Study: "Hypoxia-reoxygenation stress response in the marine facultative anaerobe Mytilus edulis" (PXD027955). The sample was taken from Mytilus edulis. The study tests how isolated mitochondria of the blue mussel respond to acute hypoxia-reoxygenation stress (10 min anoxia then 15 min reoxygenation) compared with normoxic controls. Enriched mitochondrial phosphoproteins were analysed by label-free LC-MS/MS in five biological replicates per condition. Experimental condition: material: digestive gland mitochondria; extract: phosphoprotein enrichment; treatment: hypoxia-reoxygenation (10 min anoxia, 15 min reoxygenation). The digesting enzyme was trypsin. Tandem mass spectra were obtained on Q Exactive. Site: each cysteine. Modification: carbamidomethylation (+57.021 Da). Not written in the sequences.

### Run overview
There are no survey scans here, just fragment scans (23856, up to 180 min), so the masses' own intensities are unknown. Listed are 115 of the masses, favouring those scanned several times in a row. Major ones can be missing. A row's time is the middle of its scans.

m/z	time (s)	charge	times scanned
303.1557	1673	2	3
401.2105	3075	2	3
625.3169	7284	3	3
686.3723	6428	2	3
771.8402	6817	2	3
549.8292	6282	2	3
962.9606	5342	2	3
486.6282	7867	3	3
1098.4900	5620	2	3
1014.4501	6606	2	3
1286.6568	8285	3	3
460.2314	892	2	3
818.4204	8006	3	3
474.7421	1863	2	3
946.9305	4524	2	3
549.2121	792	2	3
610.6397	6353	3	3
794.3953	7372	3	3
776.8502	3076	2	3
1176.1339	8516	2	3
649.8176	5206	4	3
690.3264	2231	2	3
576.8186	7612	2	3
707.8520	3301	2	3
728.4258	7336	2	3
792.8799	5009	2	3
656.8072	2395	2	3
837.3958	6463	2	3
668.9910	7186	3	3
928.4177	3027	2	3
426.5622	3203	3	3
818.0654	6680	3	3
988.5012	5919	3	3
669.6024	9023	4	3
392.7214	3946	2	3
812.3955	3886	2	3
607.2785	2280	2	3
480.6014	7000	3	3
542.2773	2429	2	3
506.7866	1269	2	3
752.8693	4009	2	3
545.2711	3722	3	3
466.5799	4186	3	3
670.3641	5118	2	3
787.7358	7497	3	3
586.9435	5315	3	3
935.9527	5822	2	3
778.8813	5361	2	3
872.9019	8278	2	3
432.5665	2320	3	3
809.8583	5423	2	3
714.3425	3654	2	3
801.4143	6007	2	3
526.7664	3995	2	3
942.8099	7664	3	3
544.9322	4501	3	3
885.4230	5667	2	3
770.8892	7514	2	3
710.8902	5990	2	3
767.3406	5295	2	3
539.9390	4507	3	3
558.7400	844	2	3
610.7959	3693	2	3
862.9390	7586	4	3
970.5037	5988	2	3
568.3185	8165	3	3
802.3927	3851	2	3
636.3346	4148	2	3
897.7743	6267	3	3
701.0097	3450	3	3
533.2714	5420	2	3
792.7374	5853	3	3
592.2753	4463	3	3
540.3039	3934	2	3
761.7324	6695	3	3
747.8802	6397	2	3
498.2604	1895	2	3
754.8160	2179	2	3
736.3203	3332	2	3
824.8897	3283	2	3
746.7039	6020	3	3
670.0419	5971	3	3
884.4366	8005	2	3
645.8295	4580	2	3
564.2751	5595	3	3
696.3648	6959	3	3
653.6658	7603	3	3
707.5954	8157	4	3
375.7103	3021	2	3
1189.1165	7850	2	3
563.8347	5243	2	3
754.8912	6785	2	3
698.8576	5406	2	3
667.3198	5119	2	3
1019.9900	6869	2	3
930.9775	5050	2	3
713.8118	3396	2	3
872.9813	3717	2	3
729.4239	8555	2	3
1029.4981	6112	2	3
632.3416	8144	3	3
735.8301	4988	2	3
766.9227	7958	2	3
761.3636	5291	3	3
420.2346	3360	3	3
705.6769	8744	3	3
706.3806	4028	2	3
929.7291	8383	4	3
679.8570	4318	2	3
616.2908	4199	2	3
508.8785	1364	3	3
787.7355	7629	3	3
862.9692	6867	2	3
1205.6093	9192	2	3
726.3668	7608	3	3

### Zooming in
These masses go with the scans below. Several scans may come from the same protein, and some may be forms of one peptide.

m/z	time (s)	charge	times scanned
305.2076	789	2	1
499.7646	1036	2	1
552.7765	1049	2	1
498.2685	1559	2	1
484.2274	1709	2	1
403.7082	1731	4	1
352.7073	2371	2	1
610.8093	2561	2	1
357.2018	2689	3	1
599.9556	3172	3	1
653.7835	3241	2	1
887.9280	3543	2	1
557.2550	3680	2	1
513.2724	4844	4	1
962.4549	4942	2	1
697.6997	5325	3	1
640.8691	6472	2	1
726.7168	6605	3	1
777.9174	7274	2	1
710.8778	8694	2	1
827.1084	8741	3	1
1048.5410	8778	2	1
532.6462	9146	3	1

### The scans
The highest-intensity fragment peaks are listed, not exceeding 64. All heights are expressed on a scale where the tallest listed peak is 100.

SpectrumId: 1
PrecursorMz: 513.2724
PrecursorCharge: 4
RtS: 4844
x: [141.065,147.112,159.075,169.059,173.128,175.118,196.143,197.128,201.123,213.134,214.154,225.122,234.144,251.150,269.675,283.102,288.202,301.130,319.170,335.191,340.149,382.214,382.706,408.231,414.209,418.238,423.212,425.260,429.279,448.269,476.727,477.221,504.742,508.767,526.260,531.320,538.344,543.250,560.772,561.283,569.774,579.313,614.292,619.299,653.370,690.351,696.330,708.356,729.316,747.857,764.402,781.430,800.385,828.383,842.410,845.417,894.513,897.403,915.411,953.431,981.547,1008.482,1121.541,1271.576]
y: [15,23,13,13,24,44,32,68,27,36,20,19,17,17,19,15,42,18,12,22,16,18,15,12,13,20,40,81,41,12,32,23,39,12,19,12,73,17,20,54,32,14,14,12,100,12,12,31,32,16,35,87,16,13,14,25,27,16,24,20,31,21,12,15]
Interpreted peaks:
173.128: int. SL-CO
175.118: y1
201.123: int. SL
213.134: y3^2+
214.154: a2
225.122: b2-NH3
251.150: int. IH
269.675: y4^2+
288.202: y2
340.149: b3-NH3
382.214: y6-H2O^2+
382.706: y6-NH3^2+
408.231: y3-NH3
414.209: int. REQ
425.260: y3
476.727: b8-H2O^2+
477.221: b8-NH3^2+
508.767: p-H2O^4+
526.260: b9-H2O^2+
538.344: y4
543.250: int. EREQ
569.774: b10-H2O^2+
653.370: y5
690.351: b12-H2O^2+
696.330: b6-NH3
747.857: b13-H2O^2+
764.402: y6-NH3
781.430: y6
894.513: y7
953.431: b8-NH3
981.547: y8
Best match: QLDAEREQVSLQDIHLR
Estimated probability: 0.99
Not ruled out: nothing close
Source protein: Wiskott-Aldrich syndrome protein family member (MEDL_65504, A0A8S3VA01)
Likely also present: EGNDLYHEMITSK [z=3] - y1 147.112, y2 234.144, y3 335.191, y5 579.313, y6 708.356, y7 845.417, y8 1008.482

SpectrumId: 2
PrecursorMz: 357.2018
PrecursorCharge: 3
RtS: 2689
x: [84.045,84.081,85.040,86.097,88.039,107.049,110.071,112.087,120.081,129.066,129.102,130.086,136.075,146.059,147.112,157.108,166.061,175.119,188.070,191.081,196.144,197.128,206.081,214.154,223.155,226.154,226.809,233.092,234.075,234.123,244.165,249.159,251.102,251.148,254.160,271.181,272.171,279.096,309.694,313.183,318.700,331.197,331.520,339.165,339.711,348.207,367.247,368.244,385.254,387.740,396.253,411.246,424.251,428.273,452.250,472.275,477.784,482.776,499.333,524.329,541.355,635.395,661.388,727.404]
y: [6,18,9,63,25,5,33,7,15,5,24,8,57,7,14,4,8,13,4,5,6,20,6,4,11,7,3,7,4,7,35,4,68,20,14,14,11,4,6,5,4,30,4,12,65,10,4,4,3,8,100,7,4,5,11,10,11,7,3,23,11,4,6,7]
Interpreted peaks:
86.097: L/I immonium
88.039: a1
110.071: H immonium
112.087: R-NH3 immonium
136.075: Y immonium
157.108: y1-H2O
175.119: y1
223.155: int. LH-CO
226.809: y5^3+
251.102: a2
251.148: int. LH
254.160: y2-H2O
271.181: y4^2+
272.171: y2
279.096: b2
331.197: y5-NH3^2+
339.711: y5^2+
367.247: int. LRP
387.740: y6-NH3^2+
396.253: y6^2+
411.246: y3-NH3
428.273: y3
477.784: y7^2+
524.329: y4-NH3
541.355: y4
661.388: y5-NH3
Best match: DYLHLRPR
Estimated probability: 0.99
Not ruled out: nothing close
Source protein: asparagine--tRNA ligase (MEDL_65889, A0A8S3VAZ9)

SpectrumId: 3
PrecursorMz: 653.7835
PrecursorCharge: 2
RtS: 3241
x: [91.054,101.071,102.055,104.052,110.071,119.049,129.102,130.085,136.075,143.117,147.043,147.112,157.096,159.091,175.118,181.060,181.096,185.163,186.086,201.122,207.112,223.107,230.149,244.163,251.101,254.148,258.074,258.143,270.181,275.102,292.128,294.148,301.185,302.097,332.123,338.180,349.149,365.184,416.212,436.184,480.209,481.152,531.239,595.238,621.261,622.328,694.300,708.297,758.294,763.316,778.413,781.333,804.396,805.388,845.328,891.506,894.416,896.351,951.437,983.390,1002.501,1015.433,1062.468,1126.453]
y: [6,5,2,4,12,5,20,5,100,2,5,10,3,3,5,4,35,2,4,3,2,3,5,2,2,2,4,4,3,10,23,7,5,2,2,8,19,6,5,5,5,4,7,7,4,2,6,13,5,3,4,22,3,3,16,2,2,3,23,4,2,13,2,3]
Interpreted peaks:
101.071: Q immonium
104.052: M immonium
129.102: y1-H2O
130.085: y1-NH3
136.075: Y immonium
147.112: y1
186.086: int. QG
201.122: int. IS
223.107: int. SY-CO
230.149: y2-CH4SO
251.101: int. SY
258.143: int. GIS
275.102: b2-NH3
292.128: b2
294.148: y2
301.185: y3-CH4SO
302.097: int. DDA
332.123: b3-NH3
349.149: b3
365.184: y3
416.212: y4-CH4SO
480.209: y4
481.152: int. SYDD
531.239: y5-CH4SO
595.238: y5
694.300: y6-CH4SO
758.294: y6
781.333: y7-CH4SO
845.328: y7
894.416: y8-CH4SO
951.437: y9-CH4SO
1015.433: y9
Best match: YQGISYDDAM[+15.9949]K
Estimated probability: 0.99
Not ruled out: nothing close
Source protein: Alanine--glyoxylate aminotransferase 2, mitochondrial (MEDL_64462, A0A8S3VH07)

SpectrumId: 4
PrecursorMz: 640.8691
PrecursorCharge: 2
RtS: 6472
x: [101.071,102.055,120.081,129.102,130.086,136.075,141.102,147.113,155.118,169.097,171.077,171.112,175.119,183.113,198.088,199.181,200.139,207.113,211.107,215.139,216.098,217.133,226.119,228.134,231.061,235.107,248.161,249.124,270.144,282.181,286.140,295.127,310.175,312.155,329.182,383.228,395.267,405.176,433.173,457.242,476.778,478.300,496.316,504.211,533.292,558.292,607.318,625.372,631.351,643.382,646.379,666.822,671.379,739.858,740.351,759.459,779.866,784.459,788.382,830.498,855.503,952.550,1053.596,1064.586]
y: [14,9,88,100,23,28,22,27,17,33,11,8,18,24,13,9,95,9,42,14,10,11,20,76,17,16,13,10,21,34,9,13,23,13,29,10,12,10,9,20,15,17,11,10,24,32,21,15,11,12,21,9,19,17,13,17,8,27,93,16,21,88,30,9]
Interpreted peaks:
120.081: F immonium
129.102: y1-H2O
130.086: y1-NH3
136.075: Y immonium
141.102: int. PA-CO
147.113: y1
169.097: int. PA
200.139: a2
211.107: b2-NH3
215.139: int. LT
228.134: b2
249.124: int. TF
270.144: int. TPA
282.181: int. PAL
310.175: y2
312.155: b3-NH3
329.182: b3
383.228: int. LTPA
395.267: int. PALL
457.242: y3
476.778: y8^2+
496.316: int. PALLT
558.292: y4
643.382: int. PALLTF
671.379: y5
784.459: y6
855.503: y7
952.550: y8
1053.596: y9
Best match: NLTPALLTFYK
Estimated probability: 0.99
Not ruled out: nothing close
Source protein: Alanine--glyoxylate aminotransferase 2, mitochondrial (MEDL_64462, A0A8S3VH07)

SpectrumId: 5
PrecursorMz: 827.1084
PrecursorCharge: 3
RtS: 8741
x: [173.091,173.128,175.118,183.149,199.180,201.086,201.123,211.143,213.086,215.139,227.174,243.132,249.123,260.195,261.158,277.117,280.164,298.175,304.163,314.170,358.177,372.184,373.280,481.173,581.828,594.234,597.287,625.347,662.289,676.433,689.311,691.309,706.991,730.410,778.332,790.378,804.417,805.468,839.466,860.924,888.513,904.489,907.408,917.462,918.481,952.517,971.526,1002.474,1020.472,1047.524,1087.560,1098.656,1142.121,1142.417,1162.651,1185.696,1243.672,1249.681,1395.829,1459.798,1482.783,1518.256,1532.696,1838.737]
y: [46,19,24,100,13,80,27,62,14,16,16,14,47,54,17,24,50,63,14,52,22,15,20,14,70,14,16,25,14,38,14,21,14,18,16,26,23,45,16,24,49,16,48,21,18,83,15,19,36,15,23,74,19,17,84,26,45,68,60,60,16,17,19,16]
Interpreted peaks:
173.091: a2
173.128: int. IS-CO
183.149: int. LP-CO
199.180: int. IL-CO
201.086: b2
201.123: int. IS
211.143: int. LP
215.139: int. EL-CO
227.174: int. IL
243.132: int. EL
260.195: y2
280.164: int. PIS-H2O
298.175: int. PIS
304.163: int. GFV
314.170: b3
358.177: int. PIM[+15.9949]
373.280: y3
481.173: int. M[+15.9949]EGF
581.828: y10^2+
597.287: b6-H2O
625.347: y11^2+
676.433: y6
691.309: int. PIM[+15.9949]EGF
730.410: y13^2+
805.468: y7
888.513: y8-CH4SO
907.408: b8
952.517: y8
1002.474: b9-H2O
1020.472: b9
1098.656: y10-CH4SO
1162.651: y10
1249.681: y11
1459.798: y13
Best match: AELATEEYLPISPIM[+15.9949]EGFVILK
Estimated probability: 0.99
Not ruled out: nothing close
Source protein: 26S proteasome non-ATPase regulatory subunit 2 (MEDL_37370, A0A8S3T0I4)

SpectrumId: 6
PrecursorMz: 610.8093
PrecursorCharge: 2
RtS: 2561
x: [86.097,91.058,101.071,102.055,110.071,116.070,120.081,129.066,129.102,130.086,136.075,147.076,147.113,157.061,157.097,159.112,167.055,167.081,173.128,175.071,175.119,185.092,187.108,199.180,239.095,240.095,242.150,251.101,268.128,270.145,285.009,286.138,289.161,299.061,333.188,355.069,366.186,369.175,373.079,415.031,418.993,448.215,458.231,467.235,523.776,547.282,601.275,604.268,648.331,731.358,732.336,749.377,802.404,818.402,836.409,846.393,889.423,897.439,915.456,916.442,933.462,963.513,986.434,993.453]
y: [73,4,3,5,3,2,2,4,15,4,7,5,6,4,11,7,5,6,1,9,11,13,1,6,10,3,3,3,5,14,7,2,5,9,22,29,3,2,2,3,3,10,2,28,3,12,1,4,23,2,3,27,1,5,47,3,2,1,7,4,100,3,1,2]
Interpreted peaks:
86.097: L/I immonium
147.076: a2
157.061: b2-H2O
157.097: int. PS-CO
167.081: int. PS-H2O
175.071: b2
175.119: y1
185.092: int. PS
268.128: int. PST-H2O
270.145: b3-H2O
286.138: int. PST
333.188: y3
366.186: y7-H2O^2+
448.215: y4
458.231: y9-H2O^2+
467.235: y9^2+
523.776: y10^2+
547.282: y5
648.331: y6
749.377: y7
818.402: y8-H2O
836.409: y8
915.456: y9-H2O
916.442: y9-NH3
933.462: y9
Best match: SSLPSTTVDSAR
Estimated probability: 0.99
Not ruled out: nothing close
Source protein: 26S proteasome non-ATPase regulatory subunit 2 (MEDL_37370, A0A8S3T0I4)

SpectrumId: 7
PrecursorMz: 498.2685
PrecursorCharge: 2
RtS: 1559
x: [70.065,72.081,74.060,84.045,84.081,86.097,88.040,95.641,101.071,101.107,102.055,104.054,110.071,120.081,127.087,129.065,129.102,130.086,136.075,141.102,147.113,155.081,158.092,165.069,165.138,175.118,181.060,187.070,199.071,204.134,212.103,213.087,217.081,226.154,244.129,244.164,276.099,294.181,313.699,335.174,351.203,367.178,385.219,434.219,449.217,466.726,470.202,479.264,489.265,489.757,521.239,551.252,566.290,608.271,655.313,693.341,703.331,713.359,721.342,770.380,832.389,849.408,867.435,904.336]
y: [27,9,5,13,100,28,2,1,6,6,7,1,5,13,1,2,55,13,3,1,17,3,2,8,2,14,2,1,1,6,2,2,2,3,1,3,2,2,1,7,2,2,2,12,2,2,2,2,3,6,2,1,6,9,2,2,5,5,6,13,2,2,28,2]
Interpreted peaks:
70.065: P immonium
84.045: Q-NH3 immonium
84.081: K-NH3 immonium
101.071: Q immonium
101.107: a1
120.081: F immonium
129.102: y1-H2O
130.086: y1-NH3
147.113: y1
226.154: b2
294.181: y2
351.203: y3
434.219: y8^2+
479.264: y4
489.265: p-H2O^2+
489.757: p-NH3^2+
566.290: y5
713.359: y6
770.380: y7
832.389: b8-NH3
867.435: y8
Best match: KPGFSQGFK
Estimated probability: 0.99
Not ruled out: nothing close
Source protein: YidC (MEDL_62053, A0A8S3UXP7)

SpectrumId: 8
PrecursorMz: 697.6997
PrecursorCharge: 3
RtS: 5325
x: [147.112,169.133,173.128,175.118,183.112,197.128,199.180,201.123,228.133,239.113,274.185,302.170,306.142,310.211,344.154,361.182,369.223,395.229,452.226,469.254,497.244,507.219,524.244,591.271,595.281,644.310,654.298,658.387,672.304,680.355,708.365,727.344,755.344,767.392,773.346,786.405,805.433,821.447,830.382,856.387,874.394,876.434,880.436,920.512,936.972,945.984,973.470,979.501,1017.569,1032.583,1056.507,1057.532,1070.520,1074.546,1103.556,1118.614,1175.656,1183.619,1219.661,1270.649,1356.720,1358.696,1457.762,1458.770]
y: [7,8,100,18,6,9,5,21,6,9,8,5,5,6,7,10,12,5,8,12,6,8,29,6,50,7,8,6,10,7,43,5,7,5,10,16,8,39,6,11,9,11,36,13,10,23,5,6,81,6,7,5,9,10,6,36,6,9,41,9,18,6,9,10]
Interpreted peaks:
169.133: int. PV-CO
173.128: a2
175.118: y1
183.112: b2-H2O
197.128: int. PV
201.123: b2
239.113: int. TH
302.170: b3
306.142: int. TGF
310.211: int. PVL
344.154: y3-NH3
361.182: y3
507.219: y4-NH3
524.244: y4
595.281: y5
708.365: y6
821.447: y7
920.512: y8
936.972: y17-H2O^2+
945.984: y17^2+
973.470: b9
1017.569: y9
1056.507: b10-H2O
1118.614: y10
1219.661: y11
1356.720: y12
1457.762: y13
1458.770: y13 M+1
Best match: SITGFQTHTTPVLLAYGER
Estimated probability: 0.99
Not ruled out: nothing close
Source protein: 26S proteasome non-ATPase regulatory subunit 2 (MEDL_37370, A0A8S3T0I4)

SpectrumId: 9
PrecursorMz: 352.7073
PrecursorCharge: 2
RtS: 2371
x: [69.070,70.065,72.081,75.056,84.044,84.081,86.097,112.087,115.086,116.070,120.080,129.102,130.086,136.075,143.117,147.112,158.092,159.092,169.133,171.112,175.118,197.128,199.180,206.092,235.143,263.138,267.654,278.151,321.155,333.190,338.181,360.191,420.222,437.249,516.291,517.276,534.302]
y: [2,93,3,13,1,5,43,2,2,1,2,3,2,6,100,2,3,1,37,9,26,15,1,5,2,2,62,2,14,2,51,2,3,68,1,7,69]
Interpreted peaks: none
Best match: no peptide assigned

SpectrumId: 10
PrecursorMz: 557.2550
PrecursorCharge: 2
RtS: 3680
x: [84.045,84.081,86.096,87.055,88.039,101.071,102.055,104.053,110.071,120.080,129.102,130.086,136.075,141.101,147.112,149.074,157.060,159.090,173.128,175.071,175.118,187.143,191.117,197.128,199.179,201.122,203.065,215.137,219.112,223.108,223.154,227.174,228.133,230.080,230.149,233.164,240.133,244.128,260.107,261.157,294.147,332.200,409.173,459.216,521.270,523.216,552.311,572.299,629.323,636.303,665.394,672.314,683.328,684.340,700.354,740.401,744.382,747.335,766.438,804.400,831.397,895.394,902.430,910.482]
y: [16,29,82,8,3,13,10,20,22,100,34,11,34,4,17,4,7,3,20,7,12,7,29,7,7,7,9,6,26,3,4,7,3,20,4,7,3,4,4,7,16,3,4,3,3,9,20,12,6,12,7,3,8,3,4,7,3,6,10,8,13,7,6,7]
Interpreted peaks:
84.045: Q-NH3 immonium
84.081: K-NH3 immonium
86.096: L/I immonium
87.055: N immonium
88.039: D immonium
101.071: Q immonium
104.053: M immonium
120.080: F immonium
129.102: y1-H2O
130.086: y1-NH3
147.112: y1
191.117: a2
219.112: b2
228.133: int. LN
230.149: y2-CH4SO
260.107: int. MQ
294.147: y2
409.173: y3
459.216: y4-CH4SO
523.216: y4
572.299: y5-CH4SO
636.303: y5
700.354: y6-CH4SO
747.335: y6-NH3
831.397: y7-CH4SO
895.394: y7
902.430: y8-CH4SO
Best match: FAMQLNDM[+15.9949]K
Estimated probability: 0.99
Not ruled out: nothing close
Source protein: 26S proteasome non-ATPase regulatory subunit 2 (MEDL_37370, A0A8S3T0I4)

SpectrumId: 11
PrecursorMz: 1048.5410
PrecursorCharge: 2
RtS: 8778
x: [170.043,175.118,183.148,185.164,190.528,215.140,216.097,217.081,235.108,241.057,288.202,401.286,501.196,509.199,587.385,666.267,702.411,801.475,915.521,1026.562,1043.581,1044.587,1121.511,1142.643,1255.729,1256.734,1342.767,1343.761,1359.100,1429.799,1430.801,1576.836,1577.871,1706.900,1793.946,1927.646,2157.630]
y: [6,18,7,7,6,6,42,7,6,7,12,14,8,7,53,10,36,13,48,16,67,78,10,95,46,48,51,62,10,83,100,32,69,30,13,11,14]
Interpreted peaks:
175.118: y1
216.097: b2
217.081: int. SE
235.108: int. FS
288.202: y2
401.286: y3
501.196: b5-H2O
587.385: y5
666.267: b6
702.411: y6
801.475: y7
915.521: y8
1026.562: y9-NH3
1043.581: y9
1044.587: y9 M+1
1142.643: y10
1255.729: y11
1256.734: y11 M+1
1342.767: y12
1343.761: y12 M+1
1429.799: y13
1430.801: y13 M+1
Best match: NTSSEFSSLVQNVDSVLLR selected as M+1
Estimated probability: 0.99
Not ruled out: nothing close
Source protein: NCKAP1 (MEDL_60441, A0A8S3UT88)

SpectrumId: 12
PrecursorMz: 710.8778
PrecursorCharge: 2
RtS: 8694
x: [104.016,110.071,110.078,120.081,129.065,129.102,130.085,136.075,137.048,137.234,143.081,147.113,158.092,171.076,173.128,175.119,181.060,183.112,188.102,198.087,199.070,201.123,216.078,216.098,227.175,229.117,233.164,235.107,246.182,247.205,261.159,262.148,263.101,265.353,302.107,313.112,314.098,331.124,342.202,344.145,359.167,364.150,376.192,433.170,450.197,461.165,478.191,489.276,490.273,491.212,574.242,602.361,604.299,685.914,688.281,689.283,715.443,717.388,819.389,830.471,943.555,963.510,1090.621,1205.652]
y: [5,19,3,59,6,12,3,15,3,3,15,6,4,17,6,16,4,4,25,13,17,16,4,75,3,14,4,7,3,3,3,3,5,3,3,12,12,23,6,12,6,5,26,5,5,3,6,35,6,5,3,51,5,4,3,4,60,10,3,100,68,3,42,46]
Interpreted peaks:
120.081: F immonium
158.092: y1-NH3
175.119: y1
188.102: a2
198.087: b2-H2O
199.070: b2-NH3
201.123: int. LD-CO
216.098: b2
227.175: int. IL
229.117: int. LD
233.164: int. FL-CO
235.107: int. DF-CO
261.159: int. FL
262.148: y2
263.101: int. DF
313.112: b3-H2O
314.098: b3-NH3
331.124: b3
342.202: int. LDI
359.167: y3-NH3
364.150: int. TDF
376.192: y3
450.197: a4
461.165: b4-NH3
478.191: b4
489.276: y4
491.212: int. DFLD
574.242: b5-NH3
602.361: y5
689.283: b6-NH3
715.443: y6
819.389: b7
830.471: y7
943.555: y8
1090.621: y9
1205.652: y10
Best match: NTDFLDILINSR
Estimated probability: 0.99
Not ruled out: nothing close
Source protein: CYP4B1 (MEDL_14075, A0A8S3QRQ8)

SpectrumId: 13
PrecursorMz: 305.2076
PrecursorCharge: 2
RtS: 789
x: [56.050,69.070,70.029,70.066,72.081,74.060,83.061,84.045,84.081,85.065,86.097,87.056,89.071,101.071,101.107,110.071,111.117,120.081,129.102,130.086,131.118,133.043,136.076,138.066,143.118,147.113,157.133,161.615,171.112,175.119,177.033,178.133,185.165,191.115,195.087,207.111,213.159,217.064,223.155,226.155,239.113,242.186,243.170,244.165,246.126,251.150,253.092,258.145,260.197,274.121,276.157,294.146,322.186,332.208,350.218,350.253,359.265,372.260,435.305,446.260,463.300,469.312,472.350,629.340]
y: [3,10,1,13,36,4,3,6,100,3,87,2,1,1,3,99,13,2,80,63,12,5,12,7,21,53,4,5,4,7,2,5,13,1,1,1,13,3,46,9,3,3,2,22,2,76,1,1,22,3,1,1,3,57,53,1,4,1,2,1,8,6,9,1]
Interpreted peaks: none
Best match: unidentified

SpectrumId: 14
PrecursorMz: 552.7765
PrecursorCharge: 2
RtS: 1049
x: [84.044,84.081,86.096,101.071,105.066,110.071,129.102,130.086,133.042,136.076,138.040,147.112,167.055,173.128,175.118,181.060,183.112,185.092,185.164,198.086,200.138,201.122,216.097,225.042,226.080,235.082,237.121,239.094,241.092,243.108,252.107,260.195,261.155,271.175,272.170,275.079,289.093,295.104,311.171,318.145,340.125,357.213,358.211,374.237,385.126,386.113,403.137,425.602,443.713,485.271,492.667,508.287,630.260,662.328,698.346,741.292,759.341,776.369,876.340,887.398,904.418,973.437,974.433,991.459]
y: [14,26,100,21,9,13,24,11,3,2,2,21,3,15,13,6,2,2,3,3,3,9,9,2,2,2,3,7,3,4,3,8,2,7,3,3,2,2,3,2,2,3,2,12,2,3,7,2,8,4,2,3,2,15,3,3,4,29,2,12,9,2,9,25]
Interpreted peaks:
84.044: Q-NH3 immonium
84.081: K-NH3 immonium
86.096: L/I immonium
101.071: Q immonium
129.102: y1-H2O
130.086: y1-NH3
133.042: C(cam) immonium
147.112: y1
173.128: a2
183.112: b2-H2O
198.086: int. SQ-H2O
201.122: b2
216.097: int. SQ
243.108: int. QN
260.195: y2
275.079: int. NC
289.093: int. CQ
311.171: b3-H2O
357.213: y3-NH3
374.237: y3
403.137: int. QNC
485.271: y4-NH3
662.328: y5
759.341: y6-NH3
776.369: y6
887.398: y7-NH3
904.418: y7
974.433: y8-NH3
991.459: y8
Best match: ISQNCQNLK
Estimated probability: 0.99
Not ruled out: nothing close
Source protein: Sperm-associated antigen 17 (MEDL_44342, A0A8S3TML4)

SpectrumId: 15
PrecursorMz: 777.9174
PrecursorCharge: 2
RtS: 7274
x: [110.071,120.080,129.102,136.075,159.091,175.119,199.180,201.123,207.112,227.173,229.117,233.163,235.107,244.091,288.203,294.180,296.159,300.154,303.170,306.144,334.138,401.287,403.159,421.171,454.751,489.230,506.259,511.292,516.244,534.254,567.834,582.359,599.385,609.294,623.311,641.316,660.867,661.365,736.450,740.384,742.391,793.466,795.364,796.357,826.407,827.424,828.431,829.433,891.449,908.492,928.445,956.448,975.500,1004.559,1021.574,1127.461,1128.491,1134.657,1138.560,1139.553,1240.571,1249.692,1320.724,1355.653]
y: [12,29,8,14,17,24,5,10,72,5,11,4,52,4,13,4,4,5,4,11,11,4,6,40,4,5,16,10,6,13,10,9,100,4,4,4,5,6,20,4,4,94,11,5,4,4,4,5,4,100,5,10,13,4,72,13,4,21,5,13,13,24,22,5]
Interpreted peaks:
110.071: H immonium
120.080: F immonium
175.119: y1
199.180: int. LL-CO
201.123: int. DL-CO
207.112: a2
227.173: int. LL
229.117: int. DL
235.107: b2
288.203: y2
300.154: int. ADL
306.144: b3
334.138: int. FAD
401.287: y3
403.159: b4-H2O
421.171: b4
454.751: y8^2+
506.259: a5
511.292: y9^2+
516.244: b5-H2O
534.254: b5
567.834: y10^2+
582.359: y5-NH3
599.385: y5
660.867: y12^2+
661.365: y12^2+ M+1
736.450: y6
793.466: y7
908.492: y8
928.445: a9
956.448: b9
1004.559: y9-NH3
1021.574: y9
1134.657: y10
1249.692: y11
1320.724: y12
Best match: SFADLLDGHPTLLR
Estimated probability: 0.99
Not ruled out: nothing close
Source protein: Lipase maturation factor 2 (MEDL_9360, A0A8S3QBW3)

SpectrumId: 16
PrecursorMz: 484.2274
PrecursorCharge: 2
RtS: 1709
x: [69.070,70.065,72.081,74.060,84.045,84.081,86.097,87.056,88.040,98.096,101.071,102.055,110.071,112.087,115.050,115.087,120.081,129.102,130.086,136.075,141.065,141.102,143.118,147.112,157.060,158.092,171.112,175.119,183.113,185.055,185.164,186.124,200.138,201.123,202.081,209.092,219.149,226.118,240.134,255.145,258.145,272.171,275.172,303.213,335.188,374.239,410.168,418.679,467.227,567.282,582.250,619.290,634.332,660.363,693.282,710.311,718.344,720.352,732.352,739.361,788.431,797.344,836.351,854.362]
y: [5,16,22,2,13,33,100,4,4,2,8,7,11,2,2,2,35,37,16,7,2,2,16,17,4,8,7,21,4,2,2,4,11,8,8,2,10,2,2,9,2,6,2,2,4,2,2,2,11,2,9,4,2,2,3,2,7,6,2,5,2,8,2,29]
Interpreted peaks:
84.045: E-H2O immonium
86.097: L/I immonium
88.040: D immonium
101.071: Q immonium
102.055: E immonium
112.087: R-NH3 immonium
136.075: Y immonium
143.118: a2
158.092: y1-NH3
171.112: b2
175.119: y1
240.134: b3-H2O
258.145: b3
418.679: y7-H2O^2+
467.227: y3
582.250: y4
693.282: y5-NH3
710.311: y5
797.344: y6
836.351: y7-H2O
854.362: y7
Best match: IGSQDYER
Estimated probability: 0.99
Not ruled out: nothing close
Source protein: Sperm-associated antigen 17 (MEDL_44342, A0A8S3TML4)

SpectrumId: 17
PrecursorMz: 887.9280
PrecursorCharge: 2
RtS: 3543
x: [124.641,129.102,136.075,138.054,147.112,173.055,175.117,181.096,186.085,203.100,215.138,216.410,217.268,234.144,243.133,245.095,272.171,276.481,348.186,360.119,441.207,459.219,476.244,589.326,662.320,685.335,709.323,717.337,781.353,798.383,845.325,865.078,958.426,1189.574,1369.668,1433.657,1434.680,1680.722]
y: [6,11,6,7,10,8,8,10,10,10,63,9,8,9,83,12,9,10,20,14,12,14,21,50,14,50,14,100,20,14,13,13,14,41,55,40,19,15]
Interpreted peaks:
129.102: y1-H2O
147.112: y1
215.138: a2
234.144: y2
243.133: b2
245.095: int. PM[+15.9949]
348.186: y3
360.119: int. PM[+15.9949]D
459.219: y4-NH3
476.244: y4
589.326: y5
685.335: y12-CH4SO^2+
717.337: y12^2+
1189.574: y10
1369.668: y12-CH4SO
1433.657: y12
Best match: ELVPM[+15.9949]DTQQQIQNSK
Estimated probability: 0.90
Not ruled out: nothing close
Source protein: SNX8 (MEDL_64575, A0A8S3V4B8)

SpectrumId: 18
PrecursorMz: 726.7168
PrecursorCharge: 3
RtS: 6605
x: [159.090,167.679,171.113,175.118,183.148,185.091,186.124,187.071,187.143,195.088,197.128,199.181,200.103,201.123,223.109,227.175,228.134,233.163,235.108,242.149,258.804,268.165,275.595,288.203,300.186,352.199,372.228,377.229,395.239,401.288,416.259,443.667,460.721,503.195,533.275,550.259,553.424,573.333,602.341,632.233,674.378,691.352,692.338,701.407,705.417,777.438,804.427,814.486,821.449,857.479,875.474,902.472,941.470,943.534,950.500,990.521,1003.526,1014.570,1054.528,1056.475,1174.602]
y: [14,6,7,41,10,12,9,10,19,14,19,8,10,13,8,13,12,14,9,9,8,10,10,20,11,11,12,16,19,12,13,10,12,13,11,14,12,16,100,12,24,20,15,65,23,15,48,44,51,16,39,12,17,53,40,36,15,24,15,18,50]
Interpreted peaks: none
Best match: none found

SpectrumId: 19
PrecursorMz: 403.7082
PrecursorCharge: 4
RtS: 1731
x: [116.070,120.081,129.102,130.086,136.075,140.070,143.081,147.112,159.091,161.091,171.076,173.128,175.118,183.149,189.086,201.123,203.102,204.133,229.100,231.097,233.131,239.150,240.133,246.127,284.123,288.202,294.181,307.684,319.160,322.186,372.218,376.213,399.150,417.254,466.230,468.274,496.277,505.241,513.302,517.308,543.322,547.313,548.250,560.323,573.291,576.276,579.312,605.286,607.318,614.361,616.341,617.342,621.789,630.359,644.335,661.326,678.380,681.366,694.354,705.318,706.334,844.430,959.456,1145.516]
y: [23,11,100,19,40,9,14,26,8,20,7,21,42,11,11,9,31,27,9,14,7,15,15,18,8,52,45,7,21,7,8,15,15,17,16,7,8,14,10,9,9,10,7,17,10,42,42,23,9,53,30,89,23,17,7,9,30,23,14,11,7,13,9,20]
Interpreted peaks:
136.075: Y immonium
175.118: y1
417.254: y3
466.230: b8^2+
621.789: y10^2+
681.366: y5
844.430: y6
959.456: y7
1145.516: y9
Best match: LQKPGEDYTYNKR
Estimated probability: 0.99
Not ruled out: nothing close
Source protein: YidC (MEDL_62053, A0A8S3UXP7)
Likely also present: TEAWDGK [z=2] - y1 147.112, y2 204.133, b2 231.097, y3 319.160, y4 505.241, y5 576.276, y6 705.318

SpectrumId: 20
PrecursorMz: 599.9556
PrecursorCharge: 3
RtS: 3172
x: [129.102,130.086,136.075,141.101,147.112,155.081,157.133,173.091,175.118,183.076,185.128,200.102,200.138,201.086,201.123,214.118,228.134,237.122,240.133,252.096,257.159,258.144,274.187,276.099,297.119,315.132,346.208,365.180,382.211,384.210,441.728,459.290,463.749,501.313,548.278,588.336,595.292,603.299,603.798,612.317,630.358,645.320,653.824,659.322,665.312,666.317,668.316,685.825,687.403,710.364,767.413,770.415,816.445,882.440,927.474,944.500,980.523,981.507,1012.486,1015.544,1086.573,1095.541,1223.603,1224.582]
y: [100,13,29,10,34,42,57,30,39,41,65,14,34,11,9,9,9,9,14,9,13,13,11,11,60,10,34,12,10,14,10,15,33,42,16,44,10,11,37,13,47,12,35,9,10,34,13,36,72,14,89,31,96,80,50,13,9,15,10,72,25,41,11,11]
Interpreted peaks:
173.091: a2
175.118: y1
183.076: b2-H2O
201.086: b2
257.159: y2-NH3
274.187: y2
297.119: b3-H2O
315.132: b3
384.210: y6^2+
441.728: y7^2+
501.313: y4
548.278: y9^2+
603.299: y10-H2O^2+
603.798: y10-NH3^2+
630.358: y5
653.824: y11-CH4SO^2+
685.825: y11^2+
767.413: y6
882.440: y7
981.507: y8
1095.541: y9
1223.603: y10
Best match: EANIM[+15.9949]QNVDHENIVR
Estimated probability: 0.99
Not ruled out: nothing close
Source protein: non-specific protein-tyrosine kinase (MEDL_1664, A0A8S3PQR1)

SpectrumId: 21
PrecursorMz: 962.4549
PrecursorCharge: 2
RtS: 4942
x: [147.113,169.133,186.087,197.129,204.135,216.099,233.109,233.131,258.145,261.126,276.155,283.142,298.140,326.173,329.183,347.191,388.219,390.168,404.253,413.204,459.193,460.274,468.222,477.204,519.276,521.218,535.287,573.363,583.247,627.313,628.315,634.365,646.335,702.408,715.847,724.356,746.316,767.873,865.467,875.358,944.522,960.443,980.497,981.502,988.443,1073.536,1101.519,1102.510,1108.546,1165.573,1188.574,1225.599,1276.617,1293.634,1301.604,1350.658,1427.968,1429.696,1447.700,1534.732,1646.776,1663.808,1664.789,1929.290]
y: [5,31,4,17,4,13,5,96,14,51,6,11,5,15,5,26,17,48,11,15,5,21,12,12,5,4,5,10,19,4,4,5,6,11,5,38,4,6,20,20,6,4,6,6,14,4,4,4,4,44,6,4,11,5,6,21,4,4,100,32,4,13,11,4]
Interpreted peaks:
147.113: y1
186.087: int. GQ
197.129: b2-CH4SO
233.131: a2
258.145: y2-H2O
261.126: b2
276.155: y2
283.142: int. PGQ
326.173: b3-CH4SO
329.183: y3-H2O
347.191: y3
390.168: b3
413.204: b4-CH4SO
459.193: b4-H2O
460.274: y4
468.222: int. PGQGQ
477.204: b4
573.363: y5
583.247: int. PGQGQD
702.408: y6
715.847: y13-NH3^2+
724.356: y13^2+
767.873: y14^2+
865.467: y7
980.497: y8
981.502: y8 M+1
1108.546: y9
1165.573: y10
1276.617: y11-NH3
1293.634: y11
1350.658: y12
1429.696: y13-H2O
1447.700: y13
1534.732: y14
1646.776: y15-NH3
1663.808: y15
Best match: M[+15.9949]IESPGQGQDYELLAEK
Estimated probability: 0.99
Not ruled out: nothing close
Source protein: asparagine--tRNA ligase (MEDL_65889, A0A8S3VAZ9)

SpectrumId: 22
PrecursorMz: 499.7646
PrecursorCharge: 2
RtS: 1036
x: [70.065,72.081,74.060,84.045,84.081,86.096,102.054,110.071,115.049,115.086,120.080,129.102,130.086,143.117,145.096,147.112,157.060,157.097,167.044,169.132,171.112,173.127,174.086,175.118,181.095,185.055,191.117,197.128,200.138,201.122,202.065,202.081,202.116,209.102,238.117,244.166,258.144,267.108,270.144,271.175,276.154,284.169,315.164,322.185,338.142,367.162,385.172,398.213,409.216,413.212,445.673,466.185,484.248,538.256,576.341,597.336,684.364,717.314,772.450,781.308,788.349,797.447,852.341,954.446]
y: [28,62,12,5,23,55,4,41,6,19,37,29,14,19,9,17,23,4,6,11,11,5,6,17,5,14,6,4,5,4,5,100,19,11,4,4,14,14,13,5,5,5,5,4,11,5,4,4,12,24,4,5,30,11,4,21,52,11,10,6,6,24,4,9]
Interpreted peaks:
84.045: E-H2O immonium
84.081: K-NH3 immonium
86.096: L/I immonium
102.054: E immonium
110.071: H immonium
129.102: y1-H2O
130.086: y1-NH3
147.112: y1
173.127: int. LS-CO
174.086: a2
185.055: b2-NH3
201.122: int. LS
202.081: b2
209.102: int. AH
258.144: y2-H2O
267.108: int. HE
276.154: y2
315.164: b3
322.185: int. IAH
338.142: int. AHE
385.172: b4-NH3
409.216: int. SIAH
413.212: y3
484.248: y4
597.336: y5
684.364: y6
797.447: y7
Best match: SNLSIAHEK
Estimated probability: 0.99
Not ruled out: nothing close
Source protein: 2',3'-cyclic-nucleotide 3'-phosphodiesterase (MEDL_29710, A0A8S3SBX9)

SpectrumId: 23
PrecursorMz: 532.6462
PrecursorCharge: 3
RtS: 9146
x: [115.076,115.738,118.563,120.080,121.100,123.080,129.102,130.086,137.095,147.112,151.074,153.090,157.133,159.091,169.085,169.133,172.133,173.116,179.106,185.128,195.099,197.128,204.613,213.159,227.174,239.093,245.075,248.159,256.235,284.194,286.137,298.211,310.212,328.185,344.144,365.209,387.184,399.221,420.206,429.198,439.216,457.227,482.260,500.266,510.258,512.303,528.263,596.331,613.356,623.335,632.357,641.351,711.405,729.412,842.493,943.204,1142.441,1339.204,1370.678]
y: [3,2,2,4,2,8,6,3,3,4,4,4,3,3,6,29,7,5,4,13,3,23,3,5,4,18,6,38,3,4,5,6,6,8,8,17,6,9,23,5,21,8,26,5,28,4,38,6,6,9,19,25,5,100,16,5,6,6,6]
Interpreted peaks:
129.102: y1-H2O
130.086: y1-NH3
147.112: y1
157.133: int. LA-CO
169.133: int. PV-CO
185.128: int. LA
197.128: int. PV
213.159: int. VL
227.174: int. II
245.075: b2
248.159: y2
284.194: int. VLA
286.137: int. LGD
298.211: int. LAI
310.212: int. LPV
328.185: int. DVL
344.144: b3
365.209: y7^2+
387.184: int. LGDT
399.221: int. DVLA
420.206: y4
439.216: b4-H2O
457.227: b4
482.260: int. PVLGD
500.266: a5
510.258: b5-H2O
528.263: b5
613.356: a6
623.335: b6-H2O
632.357: y6
641.351: b6
711.405: y7-H2O
729.412: y7
842.493: y8
Best match: EDVLAIILPVLGDTK
Estimated probability: 0.99
Not ruled out: nothing close
Source protein: 26S proteasome non-ATPase regulatory subunit 2 (MEDL_37370, A0A8S3T0I4)

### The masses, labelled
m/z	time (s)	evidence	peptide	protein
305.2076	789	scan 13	no label	-
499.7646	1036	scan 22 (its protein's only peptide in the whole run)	SNLSIAHEK	2',3'-cyclic-nucleotide 3'-phosphodiesterase (A0A8S3SBX9) (rests on one peptide)
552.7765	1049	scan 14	ISQNCQNLK	Sperm-associated antigen 17 (A0A8S3TML4)
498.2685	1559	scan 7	KPGFSQGFK	YidC (A0A8S3UXP7)
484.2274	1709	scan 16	IGSQDYER	Sperm-associated antigen 17 (A0A8S3TML4)
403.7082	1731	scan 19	LQKPGEDYTYNKR	YidC (A0A8S3UXP7)
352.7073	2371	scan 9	no label	-
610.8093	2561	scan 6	SSLPSTTVDSAR	26S proteasome non-ATPase regulatory subunit 2 (A0A8S3T0I4)
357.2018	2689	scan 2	DYLHLRPR	asparagine--tRNA ligase (A0A8S3VAZ9)
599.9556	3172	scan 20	EANIM[+15.9949]QNVDHENIVR	non-specific protein-tyrosine kinase (A0A8S3PQR1)
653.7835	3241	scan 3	YQGISYDDAM[+15.9949]K	Alanine--glyoxylate aminotransferase 2, mitochondrial (A0A8S3VH07)
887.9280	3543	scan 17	ELVPM[+15.9949]DTQQQIQNSK	SNX8 (A0A8S3V4B8)
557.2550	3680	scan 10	FAMQLNDM[+15.9949]K	26S proteasome non-ATPase regulatory subunit 2 (A0A8S3T0I4)
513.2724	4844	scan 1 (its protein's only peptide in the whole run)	QLDAEREQVSLQDIHLR	Wiskott-Aldrich syndrome protein family member (A0A8S3VA01) (rests on one peptide)
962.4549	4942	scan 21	M[+15.9949]IESPGQGQDYELLAEK	asparagine--tRNA ligase (A0A8S3VAZ9)
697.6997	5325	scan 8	SITGFQTHTTPVLLAYGER	26S proteasome non-ATPase regulatory subunit 2 (A0A8S3T0I4)
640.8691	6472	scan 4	NLTPALLTFYK	Alanine--glyoxylate aminotransferase 2, mitochondrial (A0A8S3VH07)
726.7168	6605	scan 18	no label	-
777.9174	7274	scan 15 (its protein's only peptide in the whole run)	SFADLLDGHPTLLR	Lipase maturation factor 2 (A0A8S3QBW3) (rests on one peptide)
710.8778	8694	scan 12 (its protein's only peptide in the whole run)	NTDFLDILINSR	CYP4B1 (A0A8S3QRQ8) (rests on one peptide)
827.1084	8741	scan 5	AELATEEYLPISPIM[+15.9949]EGFVILK	26S proteasome non-ATPase regulatory subunit 2 (A0A8S3T0I4)
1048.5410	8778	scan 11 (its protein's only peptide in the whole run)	NTSSEFSSLVQNVDSVLLR selected as M+1	NCKAP1 (A0A8S3UT88) (rests on one peptide)
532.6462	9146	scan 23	EDVLAIILPVLGDTK	26S proteasome non-ATPase regulatory subunit 2 (A0A8S3T0I4)

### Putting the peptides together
- Scans 2 and 21: 2 peptides of asparagine--tRNA ligase (MEDL_65889, A0A8S3VAZ9). These scans cover residues 97-113 and 140-147 of its 403 residues.
- Scans 3 and 4: 2 peptides of Alanine--glyoxylate aminotransferase 2, mitochondrial (MEDL_64462, A0A8S3VH07). These scans cover residues 42-52 and 57-67 of its 477 residues.
- Scans 5, 6, 8, 10 and 23: 5 peptides of 26S proteasome non-ATPase regulatory subunit 2 (MEDL_37370, A0A8S3T0I4). These scans cover residues 252-260, 342-353, 479-493 and 870-910 of its 917 residues.
- Scans 7 and 19: 2 peptides of YidC (MEDL_62053, A0A8S3UXP7). These scans cover residues 326-334 and 376-388 of its 413 residues.
- Scans 14 and 16: 2 peptides of Sperm-associated antigen 17 (MEDL_44342, A0A8S3TML4). These scans cover residues 250-257 and 510-518 of its 1317 residues.